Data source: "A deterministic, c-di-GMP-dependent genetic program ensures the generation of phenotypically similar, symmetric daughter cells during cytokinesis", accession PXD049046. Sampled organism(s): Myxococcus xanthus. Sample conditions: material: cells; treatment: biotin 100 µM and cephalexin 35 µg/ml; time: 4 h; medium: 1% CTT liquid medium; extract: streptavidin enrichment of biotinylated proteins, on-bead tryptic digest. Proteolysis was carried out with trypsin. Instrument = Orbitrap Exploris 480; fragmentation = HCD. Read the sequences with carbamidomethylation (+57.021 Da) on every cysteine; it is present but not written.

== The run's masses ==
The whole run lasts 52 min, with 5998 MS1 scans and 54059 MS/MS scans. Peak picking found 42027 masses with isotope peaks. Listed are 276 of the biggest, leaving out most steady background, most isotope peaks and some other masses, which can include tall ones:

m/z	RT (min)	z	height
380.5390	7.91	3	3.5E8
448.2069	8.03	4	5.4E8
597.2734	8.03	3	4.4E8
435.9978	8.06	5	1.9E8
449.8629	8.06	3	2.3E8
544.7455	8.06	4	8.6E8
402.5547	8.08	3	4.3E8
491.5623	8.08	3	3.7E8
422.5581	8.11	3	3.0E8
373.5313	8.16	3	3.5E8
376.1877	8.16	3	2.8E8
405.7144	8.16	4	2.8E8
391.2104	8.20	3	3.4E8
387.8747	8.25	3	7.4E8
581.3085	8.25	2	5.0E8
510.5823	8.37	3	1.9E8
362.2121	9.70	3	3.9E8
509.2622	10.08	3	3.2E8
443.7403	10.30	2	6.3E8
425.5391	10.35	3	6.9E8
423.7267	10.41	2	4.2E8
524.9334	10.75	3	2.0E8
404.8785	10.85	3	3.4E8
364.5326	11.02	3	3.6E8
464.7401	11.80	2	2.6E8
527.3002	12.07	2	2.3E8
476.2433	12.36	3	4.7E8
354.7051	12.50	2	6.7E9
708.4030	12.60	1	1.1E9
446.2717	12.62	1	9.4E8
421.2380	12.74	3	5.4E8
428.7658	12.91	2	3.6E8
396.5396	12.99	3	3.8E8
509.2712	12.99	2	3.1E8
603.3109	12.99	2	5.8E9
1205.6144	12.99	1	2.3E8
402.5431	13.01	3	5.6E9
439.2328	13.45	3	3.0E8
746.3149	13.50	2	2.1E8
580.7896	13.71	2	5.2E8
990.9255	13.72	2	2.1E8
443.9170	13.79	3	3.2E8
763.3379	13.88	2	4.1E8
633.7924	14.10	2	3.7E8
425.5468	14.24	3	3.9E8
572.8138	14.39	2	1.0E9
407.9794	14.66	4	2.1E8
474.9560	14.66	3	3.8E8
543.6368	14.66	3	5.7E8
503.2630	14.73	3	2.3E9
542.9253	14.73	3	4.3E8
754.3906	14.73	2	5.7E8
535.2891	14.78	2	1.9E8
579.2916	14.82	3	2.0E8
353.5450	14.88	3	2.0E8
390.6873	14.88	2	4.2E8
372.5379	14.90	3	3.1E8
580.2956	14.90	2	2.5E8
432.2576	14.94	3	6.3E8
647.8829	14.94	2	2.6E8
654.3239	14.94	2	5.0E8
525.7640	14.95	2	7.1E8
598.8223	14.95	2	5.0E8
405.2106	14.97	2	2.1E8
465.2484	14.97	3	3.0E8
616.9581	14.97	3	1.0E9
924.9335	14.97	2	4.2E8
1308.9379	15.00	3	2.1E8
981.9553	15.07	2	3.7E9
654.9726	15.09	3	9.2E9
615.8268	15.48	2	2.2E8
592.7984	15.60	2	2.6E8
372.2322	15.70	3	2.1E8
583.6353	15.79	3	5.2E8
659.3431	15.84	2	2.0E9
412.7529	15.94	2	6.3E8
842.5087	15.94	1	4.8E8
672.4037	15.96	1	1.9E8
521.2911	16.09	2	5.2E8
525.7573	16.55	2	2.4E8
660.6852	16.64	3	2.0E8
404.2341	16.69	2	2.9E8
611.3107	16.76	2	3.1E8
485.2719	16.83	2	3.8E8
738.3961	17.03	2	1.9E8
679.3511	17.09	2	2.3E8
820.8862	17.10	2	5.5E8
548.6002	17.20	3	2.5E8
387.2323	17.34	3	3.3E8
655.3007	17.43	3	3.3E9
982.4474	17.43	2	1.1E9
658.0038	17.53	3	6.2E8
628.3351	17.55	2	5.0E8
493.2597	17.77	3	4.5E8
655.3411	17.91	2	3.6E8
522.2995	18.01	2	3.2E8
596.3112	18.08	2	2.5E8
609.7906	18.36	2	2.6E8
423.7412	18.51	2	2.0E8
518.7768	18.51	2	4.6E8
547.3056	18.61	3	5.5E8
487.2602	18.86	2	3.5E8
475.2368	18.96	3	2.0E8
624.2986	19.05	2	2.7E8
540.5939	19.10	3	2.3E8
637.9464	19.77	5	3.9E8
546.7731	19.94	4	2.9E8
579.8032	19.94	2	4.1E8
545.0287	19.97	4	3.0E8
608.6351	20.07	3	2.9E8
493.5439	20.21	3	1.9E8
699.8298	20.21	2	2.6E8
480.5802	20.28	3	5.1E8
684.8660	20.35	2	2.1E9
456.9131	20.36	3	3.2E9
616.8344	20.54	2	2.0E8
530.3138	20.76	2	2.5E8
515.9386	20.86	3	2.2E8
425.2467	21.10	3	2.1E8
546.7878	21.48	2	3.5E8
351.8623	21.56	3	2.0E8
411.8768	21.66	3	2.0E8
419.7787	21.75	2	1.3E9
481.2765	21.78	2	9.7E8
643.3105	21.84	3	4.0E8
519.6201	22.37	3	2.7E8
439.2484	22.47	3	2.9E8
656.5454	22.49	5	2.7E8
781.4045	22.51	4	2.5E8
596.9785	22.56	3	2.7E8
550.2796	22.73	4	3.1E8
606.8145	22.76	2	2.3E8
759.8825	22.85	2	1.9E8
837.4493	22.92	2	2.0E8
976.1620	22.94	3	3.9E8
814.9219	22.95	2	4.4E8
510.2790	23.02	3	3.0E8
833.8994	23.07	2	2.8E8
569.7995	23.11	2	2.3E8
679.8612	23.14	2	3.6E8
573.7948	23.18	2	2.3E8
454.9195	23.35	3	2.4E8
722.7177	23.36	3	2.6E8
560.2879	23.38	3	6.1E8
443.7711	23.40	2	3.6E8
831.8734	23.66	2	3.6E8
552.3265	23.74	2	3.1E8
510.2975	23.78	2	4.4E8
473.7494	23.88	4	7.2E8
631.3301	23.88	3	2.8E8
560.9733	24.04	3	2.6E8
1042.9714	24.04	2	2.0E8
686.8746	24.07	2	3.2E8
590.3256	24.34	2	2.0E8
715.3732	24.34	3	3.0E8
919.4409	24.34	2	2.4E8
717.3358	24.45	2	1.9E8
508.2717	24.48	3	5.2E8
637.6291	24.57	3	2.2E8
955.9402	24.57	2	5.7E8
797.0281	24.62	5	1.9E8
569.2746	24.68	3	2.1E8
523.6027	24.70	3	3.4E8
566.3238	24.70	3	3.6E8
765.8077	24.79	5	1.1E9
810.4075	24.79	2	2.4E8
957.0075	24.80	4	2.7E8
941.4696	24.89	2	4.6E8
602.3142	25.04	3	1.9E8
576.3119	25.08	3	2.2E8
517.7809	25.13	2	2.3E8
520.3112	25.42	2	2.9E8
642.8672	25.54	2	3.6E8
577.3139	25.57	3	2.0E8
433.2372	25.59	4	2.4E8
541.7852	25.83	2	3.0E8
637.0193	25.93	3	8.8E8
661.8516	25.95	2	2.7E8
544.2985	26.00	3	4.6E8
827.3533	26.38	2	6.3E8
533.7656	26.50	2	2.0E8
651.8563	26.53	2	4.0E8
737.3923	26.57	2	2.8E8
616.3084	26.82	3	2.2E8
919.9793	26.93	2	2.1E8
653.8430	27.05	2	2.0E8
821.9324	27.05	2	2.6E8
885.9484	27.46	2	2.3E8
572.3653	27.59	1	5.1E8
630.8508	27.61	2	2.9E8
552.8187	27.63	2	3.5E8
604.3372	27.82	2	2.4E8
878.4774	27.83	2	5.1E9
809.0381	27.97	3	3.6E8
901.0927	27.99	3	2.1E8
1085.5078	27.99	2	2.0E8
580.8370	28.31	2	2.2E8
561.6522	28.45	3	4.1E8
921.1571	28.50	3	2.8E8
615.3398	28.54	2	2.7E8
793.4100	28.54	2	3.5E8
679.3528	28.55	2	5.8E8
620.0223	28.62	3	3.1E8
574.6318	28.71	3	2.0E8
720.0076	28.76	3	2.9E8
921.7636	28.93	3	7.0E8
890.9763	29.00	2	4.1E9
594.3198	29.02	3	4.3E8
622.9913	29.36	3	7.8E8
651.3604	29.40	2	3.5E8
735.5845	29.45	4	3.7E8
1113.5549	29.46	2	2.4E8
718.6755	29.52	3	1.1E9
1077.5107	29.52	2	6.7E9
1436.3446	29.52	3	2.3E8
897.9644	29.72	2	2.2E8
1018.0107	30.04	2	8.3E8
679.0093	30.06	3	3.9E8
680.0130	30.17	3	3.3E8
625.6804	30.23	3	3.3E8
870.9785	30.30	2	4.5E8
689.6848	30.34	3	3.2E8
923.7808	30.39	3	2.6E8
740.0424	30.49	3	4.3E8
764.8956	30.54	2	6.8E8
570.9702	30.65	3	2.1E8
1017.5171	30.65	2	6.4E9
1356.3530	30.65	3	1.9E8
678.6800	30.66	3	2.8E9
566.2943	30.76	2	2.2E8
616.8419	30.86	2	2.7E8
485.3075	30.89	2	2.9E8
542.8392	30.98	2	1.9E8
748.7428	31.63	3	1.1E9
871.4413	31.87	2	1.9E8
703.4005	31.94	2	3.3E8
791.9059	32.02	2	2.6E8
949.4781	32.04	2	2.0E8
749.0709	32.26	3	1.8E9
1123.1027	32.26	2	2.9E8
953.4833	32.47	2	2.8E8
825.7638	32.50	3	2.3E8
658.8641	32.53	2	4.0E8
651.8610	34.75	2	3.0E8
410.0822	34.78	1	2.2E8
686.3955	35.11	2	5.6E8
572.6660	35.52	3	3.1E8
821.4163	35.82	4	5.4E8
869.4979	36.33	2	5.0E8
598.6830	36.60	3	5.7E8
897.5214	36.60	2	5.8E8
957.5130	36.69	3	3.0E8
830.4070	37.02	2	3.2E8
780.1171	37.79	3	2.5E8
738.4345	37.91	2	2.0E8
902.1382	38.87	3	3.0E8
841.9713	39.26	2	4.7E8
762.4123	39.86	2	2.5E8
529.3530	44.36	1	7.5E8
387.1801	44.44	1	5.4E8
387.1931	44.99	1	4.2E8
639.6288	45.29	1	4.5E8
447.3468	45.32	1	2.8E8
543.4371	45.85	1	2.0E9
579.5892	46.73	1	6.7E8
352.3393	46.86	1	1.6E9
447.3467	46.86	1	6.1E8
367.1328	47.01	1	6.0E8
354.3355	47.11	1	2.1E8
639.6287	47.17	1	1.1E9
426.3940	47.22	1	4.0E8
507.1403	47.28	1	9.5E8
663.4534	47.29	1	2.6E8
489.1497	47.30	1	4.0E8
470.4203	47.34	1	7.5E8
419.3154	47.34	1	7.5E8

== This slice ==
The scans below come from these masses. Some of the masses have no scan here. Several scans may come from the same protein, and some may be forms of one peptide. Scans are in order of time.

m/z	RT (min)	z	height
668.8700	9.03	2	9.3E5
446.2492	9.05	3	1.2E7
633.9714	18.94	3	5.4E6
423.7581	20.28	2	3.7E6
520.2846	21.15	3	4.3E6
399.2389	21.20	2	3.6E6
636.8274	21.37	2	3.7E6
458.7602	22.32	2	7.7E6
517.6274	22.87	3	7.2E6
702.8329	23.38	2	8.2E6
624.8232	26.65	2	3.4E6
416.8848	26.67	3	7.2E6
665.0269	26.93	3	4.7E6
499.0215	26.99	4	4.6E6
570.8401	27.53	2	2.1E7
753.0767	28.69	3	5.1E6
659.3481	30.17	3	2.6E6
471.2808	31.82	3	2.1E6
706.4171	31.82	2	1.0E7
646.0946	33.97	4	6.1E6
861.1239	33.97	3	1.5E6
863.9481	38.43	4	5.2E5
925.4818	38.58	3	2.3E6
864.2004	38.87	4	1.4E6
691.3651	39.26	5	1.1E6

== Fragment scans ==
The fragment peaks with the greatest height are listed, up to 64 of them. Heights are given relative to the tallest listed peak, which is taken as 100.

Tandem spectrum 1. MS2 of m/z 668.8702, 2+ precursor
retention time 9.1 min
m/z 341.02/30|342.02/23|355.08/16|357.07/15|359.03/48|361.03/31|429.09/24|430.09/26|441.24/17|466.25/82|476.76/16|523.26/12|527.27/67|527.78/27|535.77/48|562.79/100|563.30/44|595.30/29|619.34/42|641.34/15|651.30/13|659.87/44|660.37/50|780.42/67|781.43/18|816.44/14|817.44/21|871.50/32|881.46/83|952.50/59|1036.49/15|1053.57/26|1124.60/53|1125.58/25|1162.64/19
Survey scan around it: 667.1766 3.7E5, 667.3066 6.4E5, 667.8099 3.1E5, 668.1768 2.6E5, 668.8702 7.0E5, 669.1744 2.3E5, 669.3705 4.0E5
Labelled peaks:
441.24	y8 2+
466.25	y4
476.76	y9 2+
527.27	y10 2+
562.79	y11 2+
595.30	y5
619.34	y12 2+
659.87	precursor-H2O 2+
660.37	precursor-NH3 2+
780.42	y7
871.50	b9
881.46	y8
952.50	y9
1053.57	y10
1124.60	y11
1162.64	b12
What it could be:
- VLATATGKEPGHR: 99%
Source protein: Beta-ketoacyl synthase N-terminal domain-containing protein (MXAN_2097, Q1DAJ8)

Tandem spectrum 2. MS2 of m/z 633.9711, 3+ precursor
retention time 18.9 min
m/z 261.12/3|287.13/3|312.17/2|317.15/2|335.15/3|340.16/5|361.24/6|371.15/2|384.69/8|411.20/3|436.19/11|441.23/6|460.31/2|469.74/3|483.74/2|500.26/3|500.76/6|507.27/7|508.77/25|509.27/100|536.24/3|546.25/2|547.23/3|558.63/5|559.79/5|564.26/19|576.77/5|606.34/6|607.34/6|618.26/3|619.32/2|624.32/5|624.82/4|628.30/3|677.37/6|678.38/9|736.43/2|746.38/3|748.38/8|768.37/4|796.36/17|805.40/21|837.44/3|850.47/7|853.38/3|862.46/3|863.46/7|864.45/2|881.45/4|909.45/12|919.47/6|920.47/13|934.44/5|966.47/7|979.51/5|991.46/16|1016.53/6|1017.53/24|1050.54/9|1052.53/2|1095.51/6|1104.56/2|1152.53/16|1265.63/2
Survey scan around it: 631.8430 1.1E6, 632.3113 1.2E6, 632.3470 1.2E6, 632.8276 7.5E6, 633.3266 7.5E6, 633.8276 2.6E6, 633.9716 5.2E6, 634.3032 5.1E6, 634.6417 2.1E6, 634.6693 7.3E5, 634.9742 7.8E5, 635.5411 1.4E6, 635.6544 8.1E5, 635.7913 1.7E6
Labelled peaks:
317.15	b5 2+
335.15	y2
436.19	y3
483.74	b8 2+
536.24	b4
546.25	y4-H2O
547.23	y4-NH3
564.26	y4
576.77	b10 2+
618.26	y5-NH3
628.30	precursor-NH3 3+
748.38	y6
768.37	a6
796.36	b6
805.40	y7
881.45	a7
909.45	b7
934.44	y8
966.47	b8
991.46	y9
1095.51	b9
1104.56	y10
1152.53	b10
What it could be:
- YSREPYLGEGLAQTCR: 99%
Source protein: Beta-ketoacyl synthase N-terminal domain-containing protein (MXAN_2097, Q1DAJ8)
Looks chimeric with: TNAENEFVTIK (2+), giving b3 287.13, y3 361.24, y4 460.31, y6 736.43, y7 850.47, y8 979.51, y9 1050.54

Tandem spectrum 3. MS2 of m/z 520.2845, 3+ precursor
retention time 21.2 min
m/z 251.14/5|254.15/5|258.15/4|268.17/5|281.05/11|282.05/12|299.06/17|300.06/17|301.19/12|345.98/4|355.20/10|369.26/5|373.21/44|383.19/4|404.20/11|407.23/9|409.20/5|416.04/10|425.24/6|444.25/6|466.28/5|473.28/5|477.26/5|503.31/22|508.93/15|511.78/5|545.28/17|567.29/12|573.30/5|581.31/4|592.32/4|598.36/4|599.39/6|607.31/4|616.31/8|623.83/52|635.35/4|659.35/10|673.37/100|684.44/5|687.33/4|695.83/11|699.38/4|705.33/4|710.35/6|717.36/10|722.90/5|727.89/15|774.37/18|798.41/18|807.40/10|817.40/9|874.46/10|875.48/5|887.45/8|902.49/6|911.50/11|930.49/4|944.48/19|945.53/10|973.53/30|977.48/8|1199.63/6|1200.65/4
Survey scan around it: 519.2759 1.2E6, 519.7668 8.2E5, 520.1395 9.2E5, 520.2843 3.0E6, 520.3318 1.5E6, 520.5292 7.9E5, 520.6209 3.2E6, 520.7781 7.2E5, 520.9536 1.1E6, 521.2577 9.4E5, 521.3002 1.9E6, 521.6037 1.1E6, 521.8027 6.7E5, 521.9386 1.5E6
Labelled peaks:
258.15	y2-H2O
355.20	y3-H2O
369.26	int VIR
373.21	y3
444.25	y4
567.29	y9 2+
607.31	y5
623.83	y10 2+
673.37	y11 2+
722.90	y12 2+
977.48	y8
What it could be:
- NVVIRPLCYAPEK: 99%
Source protein: tRNA-cytidine(32) 2-sulfurtransferase (ttcA, Q1CZQ8)

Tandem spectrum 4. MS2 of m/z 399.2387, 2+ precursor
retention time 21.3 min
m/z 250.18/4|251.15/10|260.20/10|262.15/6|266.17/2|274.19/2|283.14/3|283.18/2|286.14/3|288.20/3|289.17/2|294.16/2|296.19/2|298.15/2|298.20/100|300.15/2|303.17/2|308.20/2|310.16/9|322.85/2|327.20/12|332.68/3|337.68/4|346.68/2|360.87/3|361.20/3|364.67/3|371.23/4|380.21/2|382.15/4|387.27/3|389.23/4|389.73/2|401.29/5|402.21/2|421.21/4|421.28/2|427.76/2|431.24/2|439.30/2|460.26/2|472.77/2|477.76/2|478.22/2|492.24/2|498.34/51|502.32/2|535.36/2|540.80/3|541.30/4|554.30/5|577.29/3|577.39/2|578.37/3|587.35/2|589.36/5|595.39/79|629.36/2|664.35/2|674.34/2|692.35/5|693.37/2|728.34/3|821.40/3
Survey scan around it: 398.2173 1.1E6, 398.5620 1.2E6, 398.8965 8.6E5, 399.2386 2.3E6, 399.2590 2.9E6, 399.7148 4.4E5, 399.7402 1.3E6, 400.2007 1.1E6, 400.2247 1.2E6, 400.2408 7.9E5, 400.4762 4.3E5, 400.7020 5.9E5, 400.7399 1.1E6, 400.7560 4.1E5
Labelled peaks:
288.20	y2
298.20	y5 2+
308.20	int PPL
401.29	y3
421.28	int PPLL
498.34	y4
578.37	y5-NH3
595.39	y5
What it could be:
- AMPPLLR: 95%
Source protein: tRNA-cytidine(32) 2-sulfurtransferase (ttcA, Q1CZQ8)

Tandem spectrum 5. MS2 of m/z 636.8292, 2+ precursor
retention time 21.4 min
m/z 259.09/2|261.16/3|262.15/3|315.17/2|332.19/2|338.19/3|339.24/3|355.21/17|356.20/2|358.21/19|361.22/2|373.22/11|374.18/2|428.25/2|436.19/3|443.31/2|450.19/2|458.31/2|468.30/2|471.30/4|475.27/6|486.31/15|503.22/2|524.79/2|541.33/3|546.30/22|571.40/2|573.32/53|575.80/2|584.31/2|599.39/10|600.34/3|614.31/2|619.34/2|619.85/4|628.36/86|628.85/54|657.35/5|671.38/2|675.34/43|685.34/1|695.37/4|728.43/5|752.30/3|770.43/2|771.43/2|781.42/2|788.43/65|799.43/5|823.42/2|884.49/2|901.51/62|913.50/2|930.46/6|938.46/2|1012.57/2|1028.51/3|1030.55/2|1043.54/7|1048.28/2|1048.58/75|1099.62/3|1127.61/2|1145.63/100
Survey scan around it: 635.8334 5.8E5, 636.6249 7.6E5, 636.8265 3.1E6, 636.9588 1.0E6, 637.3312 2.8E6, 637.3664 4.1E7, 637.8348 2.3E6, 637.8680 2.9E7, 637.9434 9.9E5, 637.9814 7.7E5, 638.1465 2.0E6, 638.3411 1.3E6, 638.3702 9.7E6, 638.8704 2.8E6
Labelled peaks:
374.18	b3
503.22	b4
600.34	y5
657.35	y6
770.43	y7
930.46	b8
1028.51	y9
1043.54	b9
What it could be:
- LMEELGKEIPN: 65%
Source protein: tRNA-cytidine(32) 2-sulfurtransferase (ttcA, Q1CZQ8), if the peptide is right

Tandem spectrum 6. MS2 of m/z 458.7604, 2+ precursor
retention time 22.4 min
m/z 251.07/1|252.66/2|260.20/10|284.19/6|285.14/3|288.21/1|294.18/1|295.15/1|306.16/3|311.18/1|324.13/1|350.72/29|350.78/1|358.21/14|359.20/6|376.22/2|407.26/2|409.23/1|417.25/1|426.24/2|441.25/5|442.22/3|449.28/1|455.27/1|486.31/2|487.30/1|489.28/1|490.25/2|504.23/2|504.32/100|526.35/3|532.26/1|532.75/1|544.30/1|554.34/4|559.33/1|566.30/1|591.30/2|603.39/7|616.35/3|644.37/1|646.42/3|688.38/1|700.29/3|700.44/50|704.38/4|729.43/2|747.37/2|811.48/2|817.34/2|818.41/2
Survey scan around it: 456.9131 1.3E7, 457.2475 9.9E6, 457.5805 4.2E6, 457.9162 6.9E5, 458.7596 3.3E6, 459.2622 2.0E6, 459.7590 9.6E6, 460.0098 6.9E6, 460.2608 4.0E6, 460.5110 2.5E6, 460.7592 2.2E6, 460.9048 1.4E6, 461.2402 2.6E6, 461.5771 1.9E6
Labelled peaks:
252.66	y4 2+
260.20	y2
294.18	int PVP
350.72	y6 2+
358.21	int PFL
407.26	y3
441.25	int PVPF
504.32	y4
603.39	y5
700.44	y6
811.48	y7-H2O
What it could be:
- SEPVPFLK: 99%
Source protein: Beta-ketoacyl synthase N-terminal domain-containing protein (MXAN_2097, Q1DAJ8)

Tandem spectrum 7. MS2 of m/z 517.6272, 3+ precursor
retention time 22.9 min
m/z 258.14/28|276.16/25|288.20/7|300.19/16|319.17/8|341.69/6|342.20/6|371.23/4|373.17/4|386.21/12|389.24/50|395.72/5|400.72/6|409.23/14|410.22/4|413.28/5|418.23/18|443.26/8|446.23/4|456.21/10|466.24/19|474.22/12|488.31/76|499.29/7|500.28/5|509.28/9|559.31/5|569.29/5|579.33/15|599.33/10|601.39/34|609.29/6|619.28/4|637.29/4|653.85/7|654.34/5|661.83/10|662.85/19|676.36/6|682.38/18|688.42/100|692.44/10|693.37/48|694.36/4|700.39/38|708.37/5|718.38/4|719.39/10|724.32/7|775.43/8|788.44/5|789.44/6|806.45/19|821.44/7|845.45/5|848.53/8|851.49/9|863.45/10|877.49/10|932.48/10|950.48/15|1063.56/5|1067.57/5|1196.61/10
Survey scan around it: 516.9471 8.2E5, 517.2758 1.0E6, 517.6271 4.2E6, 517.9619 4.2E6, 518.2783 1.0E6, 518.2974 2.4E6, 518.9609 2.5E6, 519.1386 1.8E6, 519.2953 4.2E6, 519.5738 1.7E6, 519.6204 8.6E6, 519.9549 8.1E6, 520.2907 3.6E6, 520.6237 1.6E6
Labelled peaks:
258.14	y2-H2O
276.16	y2
300.19	int SIV
341.69	b6-H2O 2+
342.20	int VLE
371.23	y3-H2O
373.17	int KED
389.24	y3
413.28	int SIVL
474.22	int KEDT
488.31	y4
599.33	b5
601.39	y5
653.85	y11-H2O 2+
654.34	y11-NH3 2+
662.85	y11 2+
682.38	b6-H2O
688.42	y6
700.39	b6
719.39	y12 2+
845.45	b7-H2O
851.49	y7
863.45	b7
932.48	b8-H2O
950.48	b8
1063.56	b9
1067.57	y9
1196.61	y10
What it could be:
- LLKEDTYSIVLEK: 99%
Source protein: tRNA-cytidine(32) 2-sulfurtransferase (ttcA, Q1CZQ8)

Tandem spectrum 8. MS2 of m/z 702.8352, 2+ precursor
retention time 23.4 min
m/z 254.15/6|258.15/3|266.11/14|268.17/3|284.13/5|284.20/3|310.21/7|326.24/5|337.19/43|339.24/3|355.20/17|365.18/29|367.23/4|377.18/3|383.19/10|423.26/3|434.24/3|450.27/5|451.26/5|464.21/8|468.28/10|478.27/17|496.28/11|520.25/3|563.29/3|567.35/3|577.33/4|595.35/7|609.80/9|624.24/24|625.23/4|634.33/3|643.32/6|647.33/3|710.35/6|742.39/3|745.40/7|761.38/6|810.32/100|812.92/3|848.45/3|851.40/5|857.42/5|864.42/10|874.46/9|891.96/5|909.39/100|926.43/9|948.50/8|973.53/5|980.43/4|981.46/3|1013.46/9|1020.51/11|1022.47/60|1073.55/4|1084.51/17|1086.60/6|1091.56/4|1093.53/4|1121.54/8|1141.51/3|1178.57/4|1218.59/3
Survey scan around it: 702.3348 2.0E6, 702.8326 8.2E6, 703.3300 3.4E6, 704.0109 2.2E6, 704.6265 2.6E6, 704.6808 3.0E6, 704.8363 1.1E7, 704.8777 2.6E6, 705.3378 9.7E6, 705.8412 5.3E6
Labelled peaks:
254.15	int GPV
266.11	b3-H2O
284.13	b3
310.21	int PVL
355.20	a4
365.18	b4-H2O
367.23	int GPVL
377.18	y3
383.19	b4
464.21	y4
468.28	a5
478.27	b5-H2O
496.28	b5
567.35	a6
577.33	b6-H2O
595.35	b6
609.80	y10 2+
624.24	y5
810.32	y6
909.39	y7
1022.47	y8
1121.54	y9
1218.59	y10
What it could be:
- EGPVLVWCSSDR: 99%
Source protein: Beta-ketoacyl synthase N-terminal domain-containing protein (MXAN_2097, Q1DAJ8)

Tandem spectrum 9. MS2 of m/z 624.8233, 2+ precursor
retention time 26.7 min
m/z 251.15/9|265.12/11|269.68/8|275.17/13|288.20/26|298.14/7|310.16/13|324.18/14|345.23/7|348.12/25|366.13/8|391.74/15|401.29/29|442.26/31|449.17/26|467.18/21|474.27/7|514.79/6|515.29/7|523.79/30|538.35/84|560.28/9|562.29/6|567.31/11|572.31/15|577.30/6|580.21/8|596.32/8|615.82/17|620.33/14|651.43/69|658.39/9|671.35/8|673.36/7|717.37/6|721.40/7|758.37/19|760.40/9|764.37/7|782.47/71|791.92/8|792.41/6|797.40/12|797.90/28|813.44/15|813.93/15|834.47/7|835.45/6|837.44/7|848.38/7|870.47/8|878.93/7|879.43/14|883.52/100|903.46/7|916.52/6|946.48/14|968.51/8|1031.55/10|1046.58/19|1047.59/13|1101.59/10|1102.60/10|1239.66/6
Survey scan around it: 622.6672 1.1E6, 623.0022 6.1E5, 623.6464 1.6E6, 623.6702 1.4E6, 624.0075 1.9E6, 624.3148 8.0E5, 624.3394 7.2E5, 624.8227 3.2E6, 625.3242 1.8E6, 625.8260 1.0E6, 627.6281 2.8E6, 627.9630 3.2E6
Labelled peaks:
251.15	int LH
265.12	int YT
288.20	y2
348.12	b3-H2O
366.13	b3
391.74	y6 2+
401.29	y3
442.26	y7 2+
449.17	b4-H2O
467.18	b4
514.79	y8-H2O 2+
515.29	y8-H2O 2+ isotope
523.79	y8 2+
538.35	y4
567.31	y9 2+
580.21	b5-H2O
615.82	precursor-H2O 2+
651.43	y5
782.47	y6
883.52	y7
1046.58	y8
What it could be:
- DSYTMLHLLR: 99%
Source protein: tRNA-cytidine(32) 2-sulfurtransferase (ttcA, Q1CZQ8)

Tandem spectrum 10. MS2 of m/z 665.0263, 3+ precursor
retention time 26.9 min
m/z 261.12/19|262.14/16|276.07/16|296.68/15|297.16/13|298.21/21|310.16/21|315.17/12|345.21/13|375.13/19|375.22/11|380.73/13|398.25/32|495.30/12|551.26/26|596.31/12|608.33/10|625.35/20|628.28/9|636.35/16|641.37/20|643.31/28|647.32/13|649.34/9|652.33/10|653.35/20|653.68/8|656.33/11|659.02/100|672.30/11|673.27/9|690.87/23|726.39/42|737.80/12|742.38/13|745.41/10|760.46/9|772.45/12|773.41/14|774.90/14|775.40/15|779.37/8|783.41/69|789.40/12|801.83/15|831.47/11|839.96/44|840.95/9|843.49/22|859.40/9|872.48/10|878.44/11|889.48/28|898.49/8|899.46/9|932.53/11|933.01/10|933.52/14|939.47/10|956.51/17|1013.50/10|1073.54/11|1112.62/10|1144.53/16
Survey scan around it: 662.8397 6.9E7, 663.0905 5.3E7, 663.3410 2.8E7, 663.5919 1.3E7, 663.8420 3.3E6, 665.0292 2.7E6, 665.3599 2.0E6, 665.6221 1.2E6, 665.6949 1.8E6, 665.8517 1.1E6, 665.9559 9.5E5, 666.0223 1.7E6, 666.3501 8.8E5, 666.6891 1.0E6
Labelled peaks:
262.14	y2
297.16	b3-H2O
315.17	b3
375.22	y3
596.31	b6-NH3
625.35	y11 2+
659.02	precursor-H2O 3+
690.87	y12 2+
726.39	y13 2+
774.90	y14-NH3 2+
775.40	y14-NH3 2+ isotope
783.41	y14 2+
839.96	y15 2+
889.48	y16 2+
933.01	y17 2+
What it could be:
- QSVLNAMANVRPSHLLDK: 99%
Source protein: tRNA-cytidine(32) 2-sulfurtransferase (ttcA, Q1CZQ8)

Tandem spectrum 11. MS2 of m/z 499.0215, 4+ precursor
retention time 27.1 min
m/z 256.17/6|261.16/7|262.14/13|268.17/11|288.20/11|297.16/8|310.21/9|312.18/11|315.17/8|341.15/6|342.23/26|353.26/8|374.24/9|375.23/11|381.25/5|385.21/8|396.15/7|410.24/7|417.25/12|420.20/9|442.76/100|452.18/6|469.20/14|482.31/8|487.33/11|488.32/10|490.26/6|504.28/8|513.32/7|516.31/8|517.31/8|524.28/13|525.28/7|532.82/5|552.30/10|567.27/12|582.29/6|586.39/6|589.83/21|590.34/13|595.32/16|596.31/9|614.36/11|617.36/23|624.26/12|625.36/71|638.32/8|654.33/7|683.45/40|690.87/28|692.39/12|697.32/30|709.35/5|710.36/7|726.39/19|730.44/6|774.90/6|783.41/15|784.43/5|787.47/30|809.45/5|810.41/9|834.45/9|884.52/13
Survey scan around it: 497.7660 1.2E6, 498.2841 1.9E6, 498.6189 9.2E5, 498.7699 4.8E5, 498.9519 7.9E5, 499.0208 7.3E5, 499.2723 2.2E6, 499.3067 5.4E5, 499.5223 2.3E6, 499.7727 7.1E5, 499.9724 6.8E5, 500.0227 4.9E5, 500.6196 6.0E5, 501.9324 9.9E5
Same neutral mass as scan 10, at another charge and at about the same time. The peaks in common include scan 10's b3, y2, y3, y12 2+, y13 2+ and y14 2+.
Labelled peaks:
262.14	y2
297.16	b3-H2O
315.17	b3
375.23	y3
410.24	b4-H2O
488.32	y4
524.28	b5-H2O
532.82	y9 2+
589.83	y10 2+
595.32	b6-H2O
596.31	b6-NH3
625.36	y5
690.87	y12 2+
726.39	y13 2+
774.90	y14-NH3 2+
783.41	y14 2+
809.45	y7
What it could be:
- QSVLNAMANVRPSHLLDK: 99%
Source protein: tRNA-cytidine(32) 2-sulfurtransferase (ttcA, Q1CZQ8)
Looks chimeric with: LPGILELSR (2+), giving b3 268.17, b4 381.25, y4 504.28, y5 617.36, y6 730.44, y7 787.47, y8 884.52

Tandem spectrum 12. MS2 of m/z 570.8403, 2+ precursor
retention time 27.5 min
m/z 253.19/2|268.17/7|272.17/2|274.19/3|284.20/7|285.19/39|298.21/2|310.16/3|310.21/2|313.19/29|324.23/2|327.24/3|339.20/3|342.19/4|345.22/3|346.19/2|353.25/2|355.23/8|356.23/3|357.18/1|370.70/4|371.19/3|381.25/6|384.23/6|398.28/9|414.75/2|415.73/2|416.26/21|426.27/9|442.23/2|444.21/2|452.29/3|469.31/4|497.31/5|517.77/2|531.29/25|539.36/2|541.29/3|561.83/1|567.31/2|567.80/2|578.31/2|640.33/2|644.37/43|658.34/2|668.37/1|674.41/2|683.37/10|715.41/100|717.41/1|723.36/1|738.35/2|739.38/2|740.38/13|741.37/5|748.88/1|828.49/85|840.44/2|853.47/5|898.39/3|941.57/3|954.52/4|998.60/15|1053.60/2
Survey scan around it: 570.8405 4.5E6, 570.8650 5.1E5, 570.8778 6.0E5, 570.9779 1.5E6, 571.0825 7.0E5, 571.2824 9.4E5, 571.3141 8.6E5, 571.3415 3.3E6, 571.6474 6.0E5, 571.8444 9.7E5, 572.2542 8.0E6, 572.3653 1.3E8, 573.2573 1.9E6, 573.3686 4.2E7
Labelled peaks:
274.19	y2
284.20	int GLL
285.19	a4
298.21	int LLA
313.19	b4
345.22	y3
355.23	int AGLL
357.18	int DAAV
371.19	int ALDA
398.28	a5
414.75	y8 2+
416.26	y4
426.27	b5
469.31	a6
497.31	b6
531.29	y5
644.37	y6
715.41	y7
828.49	y8
941.57	y9
998.60	y10
What it could be:
- AAGLLALDAAVR: 99%
Source protein: Beta-ketoacyl synthase N-terminal domain-containing protein (MXAN_2097, Q1DAJ8)

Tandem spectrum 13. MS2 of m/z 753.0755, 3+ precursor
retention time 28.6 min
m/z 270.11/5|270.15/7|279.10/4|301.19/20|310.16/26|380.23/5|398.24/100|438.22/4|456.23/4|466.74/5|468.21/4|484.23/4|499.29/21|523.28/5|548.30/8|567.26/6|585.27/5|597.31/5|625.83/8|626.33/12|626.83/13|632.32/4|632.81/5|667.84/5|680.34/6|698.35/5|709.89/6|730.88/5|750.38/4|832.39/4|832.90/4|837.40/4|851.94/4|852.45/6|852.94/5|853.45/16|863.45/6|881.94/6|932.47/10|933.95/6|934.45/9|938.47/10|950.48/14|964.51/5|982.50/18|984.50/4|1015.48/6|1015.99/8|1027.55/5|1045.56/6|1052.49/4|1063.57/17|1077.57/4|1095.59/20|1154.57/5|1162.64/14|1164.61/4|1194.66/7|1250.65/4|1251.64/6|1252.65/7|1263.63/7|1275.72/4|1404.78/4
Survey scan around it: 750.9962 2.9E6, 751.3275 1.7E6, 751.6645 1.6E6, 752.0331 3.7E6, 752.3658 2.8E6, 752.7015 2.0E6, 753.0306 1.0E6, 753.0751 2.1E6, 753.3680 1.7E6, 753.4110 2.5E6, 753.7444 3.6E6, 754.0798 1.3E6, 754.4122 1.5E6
Against scan 7, this peptide measures about 706.34 Da heavier. Shared peaks include that scan's b7, b8 and b9. Shifted by that mass: scan 7's y2 to 982.50 (y7 here), y3 to 1095.59 (y8 here), y4 to 1194.66 (y9 here).
Labelled peaks:
301.19	y3
380.23	y4-H2O
398.24	y4
438.22	int K(bio)T-H2O
456.23	int K(bio)T
466.74	b8-H2O 2+
484.23	int EK(bio)
499.29	y5
523.28	b9-H2O 2+
548.30	y8 2+
567.26	int EK(bio)T-H2O
585.27	int EK(bio)T
597.31	int LEK(bio)
698.35	int LEK(bio)T
853.45	y6
863.45	b7
932.47	b8-H2O
950.48	b8
982.50	y7
1027.55	b16 2+
1045.56	b9-H2O
1063.57	b9
1077.57	y8-H2O
1095.59	y8
1162.64	b10
1194.66	y9
1275.72	b11
What it could be:
- LLKEDTYSIVLEK(bio)TPPGK: 90%
Source protein: tRNA-cytidine(32) 2-sulfurtransferase (ttcA, Q1CZQ8)

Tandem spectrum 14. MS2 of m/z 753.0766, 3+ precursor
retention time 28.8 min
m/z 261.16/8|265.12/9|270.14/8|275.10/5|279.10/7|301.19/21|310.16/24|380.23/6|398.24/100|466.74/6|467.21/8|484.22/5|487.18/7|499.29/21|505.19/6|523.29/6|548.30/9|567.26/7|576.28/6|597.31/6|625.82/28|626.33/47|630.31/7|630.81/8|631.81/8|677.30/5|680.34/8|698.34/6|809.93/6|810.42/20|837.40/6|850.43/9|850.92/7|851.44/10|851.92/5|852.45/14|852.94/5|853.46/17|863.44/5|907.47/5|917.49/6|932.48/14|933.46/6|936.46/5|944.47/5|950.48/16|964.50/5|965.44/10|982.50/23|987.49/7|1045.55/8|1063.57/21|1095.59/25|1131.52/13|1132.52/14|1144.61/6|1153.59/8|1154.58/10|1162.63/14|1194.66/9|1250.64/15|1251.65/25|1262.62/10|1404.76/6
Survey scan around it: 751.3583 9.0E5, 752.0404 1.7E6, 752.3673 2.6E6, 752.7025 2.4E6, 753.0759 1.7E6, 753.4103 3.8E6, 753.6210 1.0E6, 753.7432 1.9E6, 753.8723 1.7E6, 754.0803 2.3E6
Same precursor as scan 13 and at about the same time. Recurring here: scan 13's y3, y4, y5, y6, y7, y8, y8 2+ and y9.
Labelled peaks:
265.12	int TY
301.19	y3
380.23	y4-H2O
398.24	y4
466.74	b8-H2O 2+
484.22	int EK(bio)
499.29	y5
523.29	b9-H2O 2+
548.30	y8 2+
597.31	int LEK(bio)
853.46	y6
863.44	b7
932.48	b8-H2O
933.46	b8-NH3
950.48	b8
964.50	y7-H2O
982.50	y7
1045.55	b9-H2O
1063.57	b9
1095.59	y8
1162.63	b10
1194.66	y9
1404.76	b12
What it could be:
- LLKEDTYSIVLEK(bio)TPPGK: 90%
Source protein: tRNA-cytidine(32) 2-sulfurtransferase (ttcA, Q1CZQ8)

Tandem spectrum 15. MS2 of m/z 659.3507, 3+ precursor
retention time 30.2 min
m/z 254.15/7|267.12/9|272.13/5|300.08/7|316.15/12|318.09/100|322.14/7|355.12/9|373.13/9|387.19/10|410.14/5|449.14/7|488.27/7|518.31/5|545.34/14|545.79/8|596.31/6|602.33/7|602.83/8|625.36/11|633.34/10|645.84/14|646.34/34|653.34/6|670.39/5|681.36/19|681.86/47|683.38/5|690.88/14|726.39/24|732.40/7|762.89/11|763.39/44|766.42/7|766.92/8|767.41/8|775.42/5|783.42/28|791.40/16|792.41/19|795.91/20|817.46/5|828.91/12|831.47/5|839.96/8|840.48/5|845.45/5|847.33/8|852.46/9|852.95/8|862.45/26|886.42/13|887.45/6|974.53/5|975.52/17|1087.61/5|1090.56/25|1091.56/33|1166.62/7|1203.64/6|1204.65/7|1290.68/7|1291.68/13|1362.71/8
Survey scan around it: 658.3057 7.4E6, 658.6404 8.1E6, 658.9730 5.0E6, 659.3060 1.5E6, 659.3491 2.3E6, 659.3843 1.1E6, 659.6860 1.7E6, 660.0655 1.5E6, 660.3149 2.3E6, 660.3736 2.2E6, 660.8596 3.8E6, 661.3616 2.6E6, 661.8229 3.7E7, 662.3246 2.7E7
Against scan 11, the neutral mass is about 17.03 Da lighter. The peaks in common include that scan's y12 2+, y13 2+ and y14 2+.
Labelled peaks:
596.31	b6
690.88	y12 2+
726.39	y13 2+
783.42	y14 2+
839.96	y15 2+
What it could be:
- (pyro)-QSVLNAMANVRPSHLLDK: 90%
Source protein: tRNA-cytidine(32) 2-sulfurtransferase (ttcA, Q1CZQ8)
Looks chimeric with: SDDMYASIDLAMDKIER (3+), giving b3 318.09, b4 449.14, y4 545.34, y6 791.40, y7 862.45, y9 1090.56, y10 1203.64, y11 1290.68

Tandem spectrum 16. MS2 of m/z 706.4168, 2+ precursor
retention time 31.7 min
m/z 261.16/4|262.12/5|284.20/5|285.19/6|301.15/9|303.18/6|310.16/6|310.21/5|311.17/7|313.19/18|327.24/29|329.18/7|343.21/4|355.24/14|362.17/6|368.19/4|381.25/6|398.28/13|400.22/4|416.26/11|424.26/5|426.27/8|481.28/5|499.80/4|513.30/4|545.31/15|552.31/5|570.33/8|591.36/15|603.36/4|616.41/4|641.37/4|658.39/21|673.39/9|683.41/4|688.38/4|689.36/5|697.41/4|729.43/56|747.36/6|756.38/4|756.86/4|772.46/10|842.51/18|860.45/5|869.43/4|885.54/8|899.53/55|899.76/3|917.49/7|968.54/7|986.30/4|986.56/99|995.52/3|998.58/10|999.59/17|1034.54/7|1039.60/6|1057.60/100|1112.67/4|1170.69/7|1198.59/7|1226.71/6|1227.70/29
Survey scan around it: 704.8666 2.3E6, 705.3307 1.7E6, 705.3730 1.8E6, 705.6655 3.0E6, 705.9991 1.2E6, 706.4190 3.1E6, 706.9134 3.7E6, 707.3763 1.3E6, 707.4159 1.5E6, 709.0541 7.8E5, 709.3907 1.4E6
Labelled peaks:
284.20	int LGL
303.18	y2
327.24	a4
329.18	int GLAS
355.24	b4
398.28	a5
416.26	y3
426.27	b5
513.30	b6
545.31	y4
552.31	b7-H2O
570.33	b7
641.37	y5-NH3
658.39	y5
683.41	b8
697.41	precursor-H2O 2+
729.43	y6
842.51	y7
899.53	y8
986.56	y9
1039.60	y10-H2O
1057.60	y10
1170.69	y11
1227.70	y12
What it could be:
- ALGLASGIALELQR: 99%
Source protein: Beta-ketoacyl synthase N-terminal domain-containing protein (MXAN_2097, Q1DAJ8)

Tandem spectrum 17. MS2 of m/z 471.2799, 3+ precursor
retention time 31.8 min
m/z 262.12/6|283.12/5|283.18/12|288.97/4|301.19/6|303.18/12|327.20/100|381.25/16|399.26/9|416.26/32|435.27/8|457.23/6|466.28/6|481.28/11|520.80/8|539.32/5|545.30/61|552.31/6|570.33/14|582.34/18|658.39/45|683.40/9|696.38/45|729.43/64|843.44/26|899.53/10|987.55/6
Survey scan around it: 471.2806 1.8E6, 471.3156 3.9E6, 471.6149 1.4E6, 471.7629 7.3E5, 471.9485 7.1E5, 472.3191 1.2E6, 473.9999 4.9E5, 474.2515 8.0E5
The same neutral mass as scan 16, in a different charge state and at about the same time. Recurring here: scan 16's b7, b8, y2, y3, y4, y5, y6 and y8.
Labelled peaks:
303.18	y2
416.26	y3
545.30	y4
552.31	b7-H2O
570.33	b7
658.39	y5
683.40	b8
729.43	y6
899.53	y8
What it could be:
- ALGLASGIALELQR: 99%
Source protein: Beta-ketoacyl synthase N-terminal domain-containing protein (MXAN_2097, Q1DAJ8)

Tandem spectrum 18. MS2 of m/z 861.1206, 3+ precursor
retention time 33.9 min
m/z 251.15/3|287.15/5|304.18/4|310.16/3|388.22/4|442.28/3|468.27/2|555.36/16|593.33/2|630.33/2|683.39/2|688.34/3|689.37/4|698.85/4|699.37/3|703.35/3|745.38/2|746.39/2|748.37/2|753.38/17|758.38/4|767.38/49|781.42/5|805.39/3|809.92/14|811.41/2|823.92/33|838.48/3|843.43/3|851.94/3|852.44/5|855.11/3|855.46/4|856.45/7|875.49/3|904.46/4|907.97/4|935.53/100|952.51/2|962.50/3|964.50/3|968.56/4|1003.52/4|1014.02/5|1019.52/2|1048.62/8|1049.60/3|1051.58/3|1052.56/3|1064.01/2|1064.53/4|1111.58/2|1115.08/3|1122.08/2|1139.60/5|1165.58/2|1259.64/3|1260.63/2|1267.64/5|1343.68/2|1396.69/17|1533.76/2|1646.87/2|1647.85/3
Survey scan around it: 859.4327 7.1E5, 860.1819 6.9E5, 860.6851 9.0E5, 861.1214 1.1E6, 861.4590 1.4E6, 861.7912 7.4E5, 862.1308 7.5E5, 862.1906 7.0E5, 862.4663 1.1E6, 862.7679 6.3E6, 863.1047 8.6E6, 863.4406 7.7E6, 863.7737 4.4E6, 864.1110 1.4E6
Labelled peaks:
251.15	int HL
287.15	b2-NH3
304.18	b2
442.28	y4
468.27	y9 2+
555.36	y5
593.33	y11 2+
698.85	b12 2+
758.38	b13-H2O 2+
767.38	b13 2+
823.92	b14 2+
838.48	y8
855.11	precursor-H2O 3+
855.46	precursor-NH3 3+
907.97	b16 2+
935.53	y9
952.51	b8
1014.02	b18 2+
1048.62	y10
1051.58	b9
1139.60	y21 2+
1267.64	b11
1396.69	b12
1533.76	b13
What it could be:
- FRPYLGAFVSEEHLPAPDLPVAR: 99%
Source protein: Beta-ketoacyl synthase N-terminal domain-containing protein (MXAN_2097, Q1DAJ8)

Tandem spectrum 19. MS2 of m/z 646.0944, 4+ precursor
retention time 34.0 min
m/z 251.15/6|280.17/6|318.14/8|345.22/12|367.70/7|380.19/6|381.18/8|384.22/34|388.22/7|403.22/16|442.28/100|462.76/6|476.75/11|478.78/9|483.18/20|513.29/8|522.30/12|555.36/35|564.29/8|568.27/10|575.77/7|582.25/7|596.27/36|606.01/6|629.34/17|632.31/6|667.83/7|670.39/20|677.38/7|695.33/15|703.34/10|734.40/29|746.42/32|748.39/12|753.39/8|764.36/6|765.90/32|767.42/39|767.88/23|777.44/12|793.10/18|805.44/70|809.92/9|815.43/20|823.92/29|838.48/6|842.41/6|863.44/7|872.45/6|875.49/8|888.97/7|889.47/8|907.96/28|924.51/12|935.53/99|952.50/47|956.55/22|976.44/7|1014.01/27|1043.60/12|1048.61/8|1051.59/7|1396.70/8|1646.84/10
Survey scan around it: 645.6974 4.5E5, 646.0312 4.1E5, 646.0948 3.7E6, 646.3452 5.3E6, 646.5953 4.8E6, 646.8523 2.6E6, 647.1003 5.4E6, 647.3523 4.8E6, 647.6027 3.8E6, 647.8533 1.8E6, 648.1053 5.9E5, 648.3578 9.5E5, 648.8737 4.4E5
The same neutral mass as scan 18, in a different charge state and at about the same time. Shared peaks include that scan's b14 2+, b16 2+, b18 2+, y4, y5, y8, y9 and y10.
Labelled peaks:
251.15	int HL
345.22	y3
367.70	b6 2+
380.19	int EHL
381.18	int PAPD
384.22	y7 2+
403.22	b7 2+
442.28	y4
476.75	b8 2+
483.18	int SEEH
555.36	y5
564.29	b4
670.39	y6
677.38	b5
734.40	b6
765.90	y14 2+
777.44	a7
805.44	b7
815.43	y15 2+
823.92	b14 2+
838.48	y8
863.44	b15-H2O 2+
872.45	b15 2+
888.97	y16 2+
889.47	y16 2+ isotope
907.96	b16 2+
924.51	a8
935.53	y9
952.50	b8
1014.01	b18 2+
1048.61	y10
1396.70	b12
1646.84	b14
What it could be:
- FRPYLGAFVSEEHLPAPDLPVAR: 99%
Source protein: Beta-ketoacyl synthase N-terminal domain-containing protein (MXAN_2097, Q1DAJ8)

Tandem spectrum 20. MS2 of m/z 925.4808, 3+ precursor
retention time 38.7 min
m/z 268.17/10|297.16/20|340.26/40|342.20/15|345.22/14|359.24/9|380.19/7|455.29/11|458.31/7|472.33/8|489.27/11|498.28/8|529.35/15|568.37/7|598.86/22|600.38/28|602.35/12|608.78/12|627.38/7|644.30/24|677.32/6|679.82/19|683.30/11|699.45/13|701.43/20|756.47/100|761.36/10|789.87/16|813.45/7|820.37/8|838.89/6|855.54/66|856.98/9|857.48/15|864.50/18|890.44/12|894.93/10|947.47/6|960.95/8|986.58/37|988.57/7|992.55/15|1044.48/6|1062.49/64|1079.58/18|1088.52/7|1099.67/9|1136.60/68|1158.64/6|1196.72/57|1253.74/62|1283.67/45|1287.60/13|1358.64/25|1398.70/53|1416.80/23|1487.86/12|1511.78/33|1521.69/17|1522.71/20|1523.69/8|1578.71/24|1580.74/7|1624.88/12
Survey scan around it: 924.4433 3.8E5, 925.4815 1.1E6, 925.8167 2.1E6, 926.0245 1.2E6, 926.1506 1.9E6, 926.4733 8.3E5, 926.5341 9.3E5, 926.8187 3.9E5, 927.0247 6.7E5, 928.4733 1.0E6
Labelled peaks:
268.17	int GPL
297.16	int PGAA
345.22	y3
380.19	b3
458.31	y4
498.28	int PLMVG
529.35	y5
598.86	y12 2+
600.38	y6
608.78	b12 2+
627.38	y13 2+
644.30	b13 2+
677.32	b6
679.82	b14 2+
699.45	y7
756.47	y8
761.36	b15 2+
789.87	b16 2+
855.54	y9
856.98	y18 2+
857.48	y18 2+ isotope
890.44	b8
894.93	b18 2+
947.47	b9
986.58	y10
992.55	y21 2+
1044.48	b10-H2O
1062.49	b10
1099.67	y11
1196.72	y12
1253.74	y13
1287.60	b13
1358.64	b14
1416.80	y14
1487.86	y15
1521.69	b15
1578.71	b16
What it could be:
- LEHPAENVGDPGAAYGPLMVGVAALGLR: 99%
Source protein: Beta-ketoacyl synthase N-terminal domain-containing protein (MXAN_2097, Q1DAJ8)
Looks chimeric with: ILILDFGSQYTQLIAR (2+), giving b3 340.26, y3 359.24, y4 472.33, b5 568.37, y6 701.43, y7 864.50, y9 1079.58, y10 1136.60, y11 1283.67, y12 1398.70, y13 1511.78, y14 1624.88

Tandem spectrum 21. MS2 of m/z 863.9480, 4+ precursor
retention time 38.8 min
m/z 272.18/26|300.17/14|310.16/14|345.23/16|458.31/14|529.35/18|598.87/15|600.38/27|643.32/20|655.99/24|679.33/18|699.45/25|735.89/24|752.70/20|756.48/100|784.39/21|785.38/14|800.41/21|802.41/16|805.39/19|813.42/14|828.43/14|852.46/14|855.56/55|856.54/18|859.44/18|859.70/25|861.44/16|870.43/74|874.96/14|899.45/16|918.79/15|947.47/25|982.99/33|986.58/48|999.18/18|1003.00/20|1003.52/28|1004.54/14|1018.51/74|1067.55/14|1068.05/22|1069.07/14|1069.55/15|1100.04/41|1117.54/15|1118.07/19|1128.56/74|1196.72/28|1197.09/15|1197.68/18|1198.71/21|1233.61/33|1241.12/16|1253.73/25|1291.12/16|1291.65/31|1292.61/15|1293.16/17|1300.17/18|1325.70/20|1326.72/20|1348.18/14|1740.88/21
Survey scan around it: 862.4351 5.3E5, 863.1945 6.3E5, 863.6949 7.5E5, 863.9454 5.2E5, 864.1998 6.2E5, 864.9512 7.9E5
Labelled peaks:
345.23	y3
458.31	y4
529.35	y5
598.87	y12 2+
600.38	y6
679.33	b20 3+
699.45	y7
752.70	b22 3+
756.48	y8
784.39	b14 2+
859.44	precursor-NH3 4+
870.43	b16 2+
899.45	b26 3+
947.47	b18 2+
982.99	b19 2+
986.58	y10
1018.51	b20 2+
1100.04	b21 2+
1128.56	b22 2+
1196.72	y12
1233.61	b24 2+
1253.73	y13
What it could be:
- IAEAHRLEHPAENVGDPGAAYGPLMVGVAALGLR isolated at M+1: 90%
Source protein: Beta-ketoacyl synthase N-terminal domain-containing protein (MXAN_2097, Q1DAJ8)

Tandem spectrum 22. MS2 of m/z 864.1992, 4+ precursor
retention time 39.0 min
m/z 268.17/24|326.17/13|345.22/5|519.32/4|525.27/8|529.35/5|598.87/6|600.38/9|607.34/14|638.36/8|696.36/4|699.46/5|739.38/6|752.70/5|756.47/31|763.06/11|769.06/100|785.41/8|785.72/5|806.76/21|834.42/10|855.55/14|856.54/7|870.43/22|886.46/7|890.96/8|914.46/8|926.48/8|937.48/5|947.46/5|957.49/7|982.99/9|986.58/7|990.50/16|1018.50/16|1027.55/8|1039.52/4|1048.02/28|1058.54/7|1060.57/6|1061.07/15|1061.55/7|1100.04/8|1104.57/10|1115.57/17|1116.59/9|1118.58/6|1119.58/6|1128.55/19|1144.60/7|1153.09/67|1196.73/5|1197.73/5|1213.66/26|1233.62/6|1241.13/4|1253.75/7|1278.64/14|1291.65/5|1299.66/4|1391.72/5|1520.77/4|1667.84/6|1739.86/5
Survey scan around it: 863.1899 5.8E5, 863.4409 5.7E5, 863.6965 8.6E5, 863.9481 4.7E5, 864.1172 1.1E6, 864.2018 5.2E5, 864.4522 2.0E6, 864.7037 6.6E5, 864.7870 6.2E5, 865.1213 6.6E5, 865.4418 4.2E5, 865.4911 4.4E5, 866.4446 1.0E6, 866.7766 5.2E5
Labelled peaks:
268.17	int GPL
345.22	y3
529.35	y5
598.87	y12 2+
600.38	y6
699.46	y7
752.70	b22 3+
756.47	y8
785.41	y31 4+
855.55	y9
870.43	b16 2+
947.46	b18 2+
982.99	b19 2+
986.58	y10
1018.50	b20 2+
1039.52	b9-H2O
1100.04	b21 2+
1128.55	b22 2+
1196.73	y12
1197.73	y12 isotope
1233.62	b24 2+
1253.75	y13
1739.86	b16
What it could be:
- IAEAHRLEHPAENVGDPGAAYGPLMVGVAALGLR isolated at M+2: 90%
Source protein: Beta-ketoacyl synthase N-terminal domain-containing protein (MXAN_2097, Q1DAJ8)

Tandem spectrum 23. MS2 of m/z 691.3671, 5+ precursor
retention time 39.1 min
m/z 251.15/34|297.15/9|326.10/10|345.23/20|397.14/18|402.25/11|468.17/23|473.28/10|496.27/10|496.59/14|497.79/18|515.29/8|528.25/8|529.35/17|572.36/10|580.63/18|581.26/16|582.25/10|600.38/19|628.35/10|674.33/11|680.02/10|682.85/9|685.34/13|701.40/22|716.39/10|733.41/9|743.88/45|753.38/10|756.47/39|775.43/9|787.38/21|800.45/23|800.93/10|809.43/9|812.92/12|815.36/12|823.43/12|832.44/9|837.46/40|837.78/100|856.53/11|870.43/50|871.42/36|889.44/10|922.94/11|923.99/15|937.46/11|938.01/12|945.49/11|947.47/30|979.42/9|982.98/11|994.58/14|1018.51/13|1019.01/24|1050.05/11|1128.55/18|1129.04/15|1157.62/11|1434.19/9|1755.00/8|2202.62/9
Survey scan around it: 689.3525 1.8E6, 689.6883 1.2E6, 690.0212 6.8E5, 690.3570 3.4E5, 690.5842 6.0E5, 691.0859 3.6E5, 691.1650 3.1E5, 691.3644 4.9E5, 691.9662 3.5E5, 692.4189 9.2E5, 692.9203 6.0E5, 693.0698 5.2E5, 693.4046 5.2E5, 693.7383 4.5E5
Labelled peaks:
345.23	y3
529.35	y5
580.63	b16 3+
600.38	y6
756.47	y8
812.92	b15 2+
870.43	b16 2+
947.47	b18 2+
982.98	b19 2+
1018.51	b20 2+
1019.01	b20 2+ isotope
1128.55	b22 2+
What it could be:
- IAEAHRLEHPAENVGDPGAAYGPLMVGVAALGLR isolated at M+1: 90%
Source protein: Beta-ketoacyl synthase N-terminal domain-containing protein (MXAN_2097, Q1DAJ8)

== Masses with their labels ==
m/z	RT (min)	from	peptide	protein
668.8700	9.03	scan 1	VLATATGKEPGHR	Beta-ketoacyl synthase N-terminal domain-containing protein (Q1DAJ8)
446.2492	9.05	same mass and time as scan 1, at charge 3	VLATATGKEPGHR	Beta-ketoacyl synthase N-terminal domain-containing protein (Q1DAJ8)
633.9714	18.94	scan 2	YSREPYLGEGLAQTCR	Beta-ketoacyl synthase N-terminal domain-containing protein (Q1DAJ8)
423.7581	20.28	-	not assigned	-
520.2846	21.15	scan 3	NVVIRPLCYAPEK	ttcA
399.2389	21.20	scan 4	AMPPLLR	ttcA
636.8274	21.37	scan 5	LMEELGKEIPN (uncertain)	ttcA, if the peptide is right
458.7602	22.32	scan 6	SEPVPFLK	Beta-ketoacyl synthase N-terminal domain-containing protein (Q1DAJ8)
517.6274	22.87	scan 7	LLKEDTYSIVLEK	ttcA
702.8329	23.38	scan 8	EGPVLVWCSSDR	Beta-ketoacyl synthase N-terminal domain-containing protein (Q1DAJ8)
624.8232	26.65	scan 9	DSYTMLHLLR	ttcA
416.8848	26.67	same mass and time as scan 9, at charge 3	DSYTMLHLLR	ttcA
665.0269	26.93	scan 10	QSVLNAMANVRPSHLLDK	ttcA
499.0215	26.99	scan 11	QSVLNAMANVRPSHLLDK	ttcA
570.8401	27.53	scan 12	AAGLLALDAAVR	Beta-ketoacyl synthase N-terminal domain-containing protein (Q1DAJ8)
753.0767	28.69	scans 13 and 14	LLKEDTYSIVLEK(bio)TPPGK	ttcA
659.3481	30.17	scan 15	(pyro)-QSVLNAMANVRPSHLLDK	ttcA
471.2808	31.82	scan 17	ALGLASGIALELQR	Beta-ketoacyl synthase N-terminal domain-containing protein (Q1DAJ8)
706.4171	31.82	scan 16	ALGLASGIALELQR	Beta-ketoacyl synthase N-terminal domain-containing protein (Q1DAJ8)
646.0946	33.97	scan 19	FRPYLGAFVSEEHLPAPDLPVAR	Beta-ketoacyl synthase N-terminal domain-containing protein (Q1DAJ8)
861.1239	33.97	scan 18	FRPYLGAFVSEEHLPAPDLPVAR	Beta-ketoacyl synthase N-terminal domain-containing protein (Q1DAJ8)
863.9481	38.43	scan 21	IAEAHRLEHPAENVGDPGAAYGPLMVGVAALGLR isolated at M+1	Beta-ketoacyl synthase N-terminal domain-containing protein (Q1DAJ8)
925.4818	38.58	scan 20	LEHPAENVGDPGAAYGPLMVGVAALGLR	Beta-ketoacyl synthase N-terminal domain-containing protein (Q1DAJ8)
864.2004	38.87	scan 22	IAEAHRLEHPAENVGDPGAAYGPLMVGVAALGLR isolated at M+2	Beta-ketoacyl synthase N-terminal domain-containing protein (Q1DAJ8)
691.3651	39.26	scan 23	IAEAHRLEHPAENVGDPGAAYGPLMVGVAALGLR isolated at M+1	Beta-ketoacyl synthase N-terminal domain-containing protein (Q1DAJ8)

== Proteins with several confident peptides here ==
- Scans 1, 2, 6, 8, 12, 16, 17, 18, 19, 20, 21, 22 and 23: 9 peptides of Beta-ketoacyl synthase N-terminal domain-containing protein (MXAN_2097, Q1DAJ8). These scans cover residues 44-66, 110-131, 140-151, 221-249, 290-323 and 328-339 of its 354 residues.
- Scans 3, 4, 7, 9, 10, 11, 13, 14 and 15: 6 peptides of tRNA-cytidine(32) 2-sulfurtransferase (ttcA, Q1CZQ8). These scans cover residues 44-53, 95-112, 163-169, 175-187 and 233-250 of its 284 residues. Scan 5 may belong here too.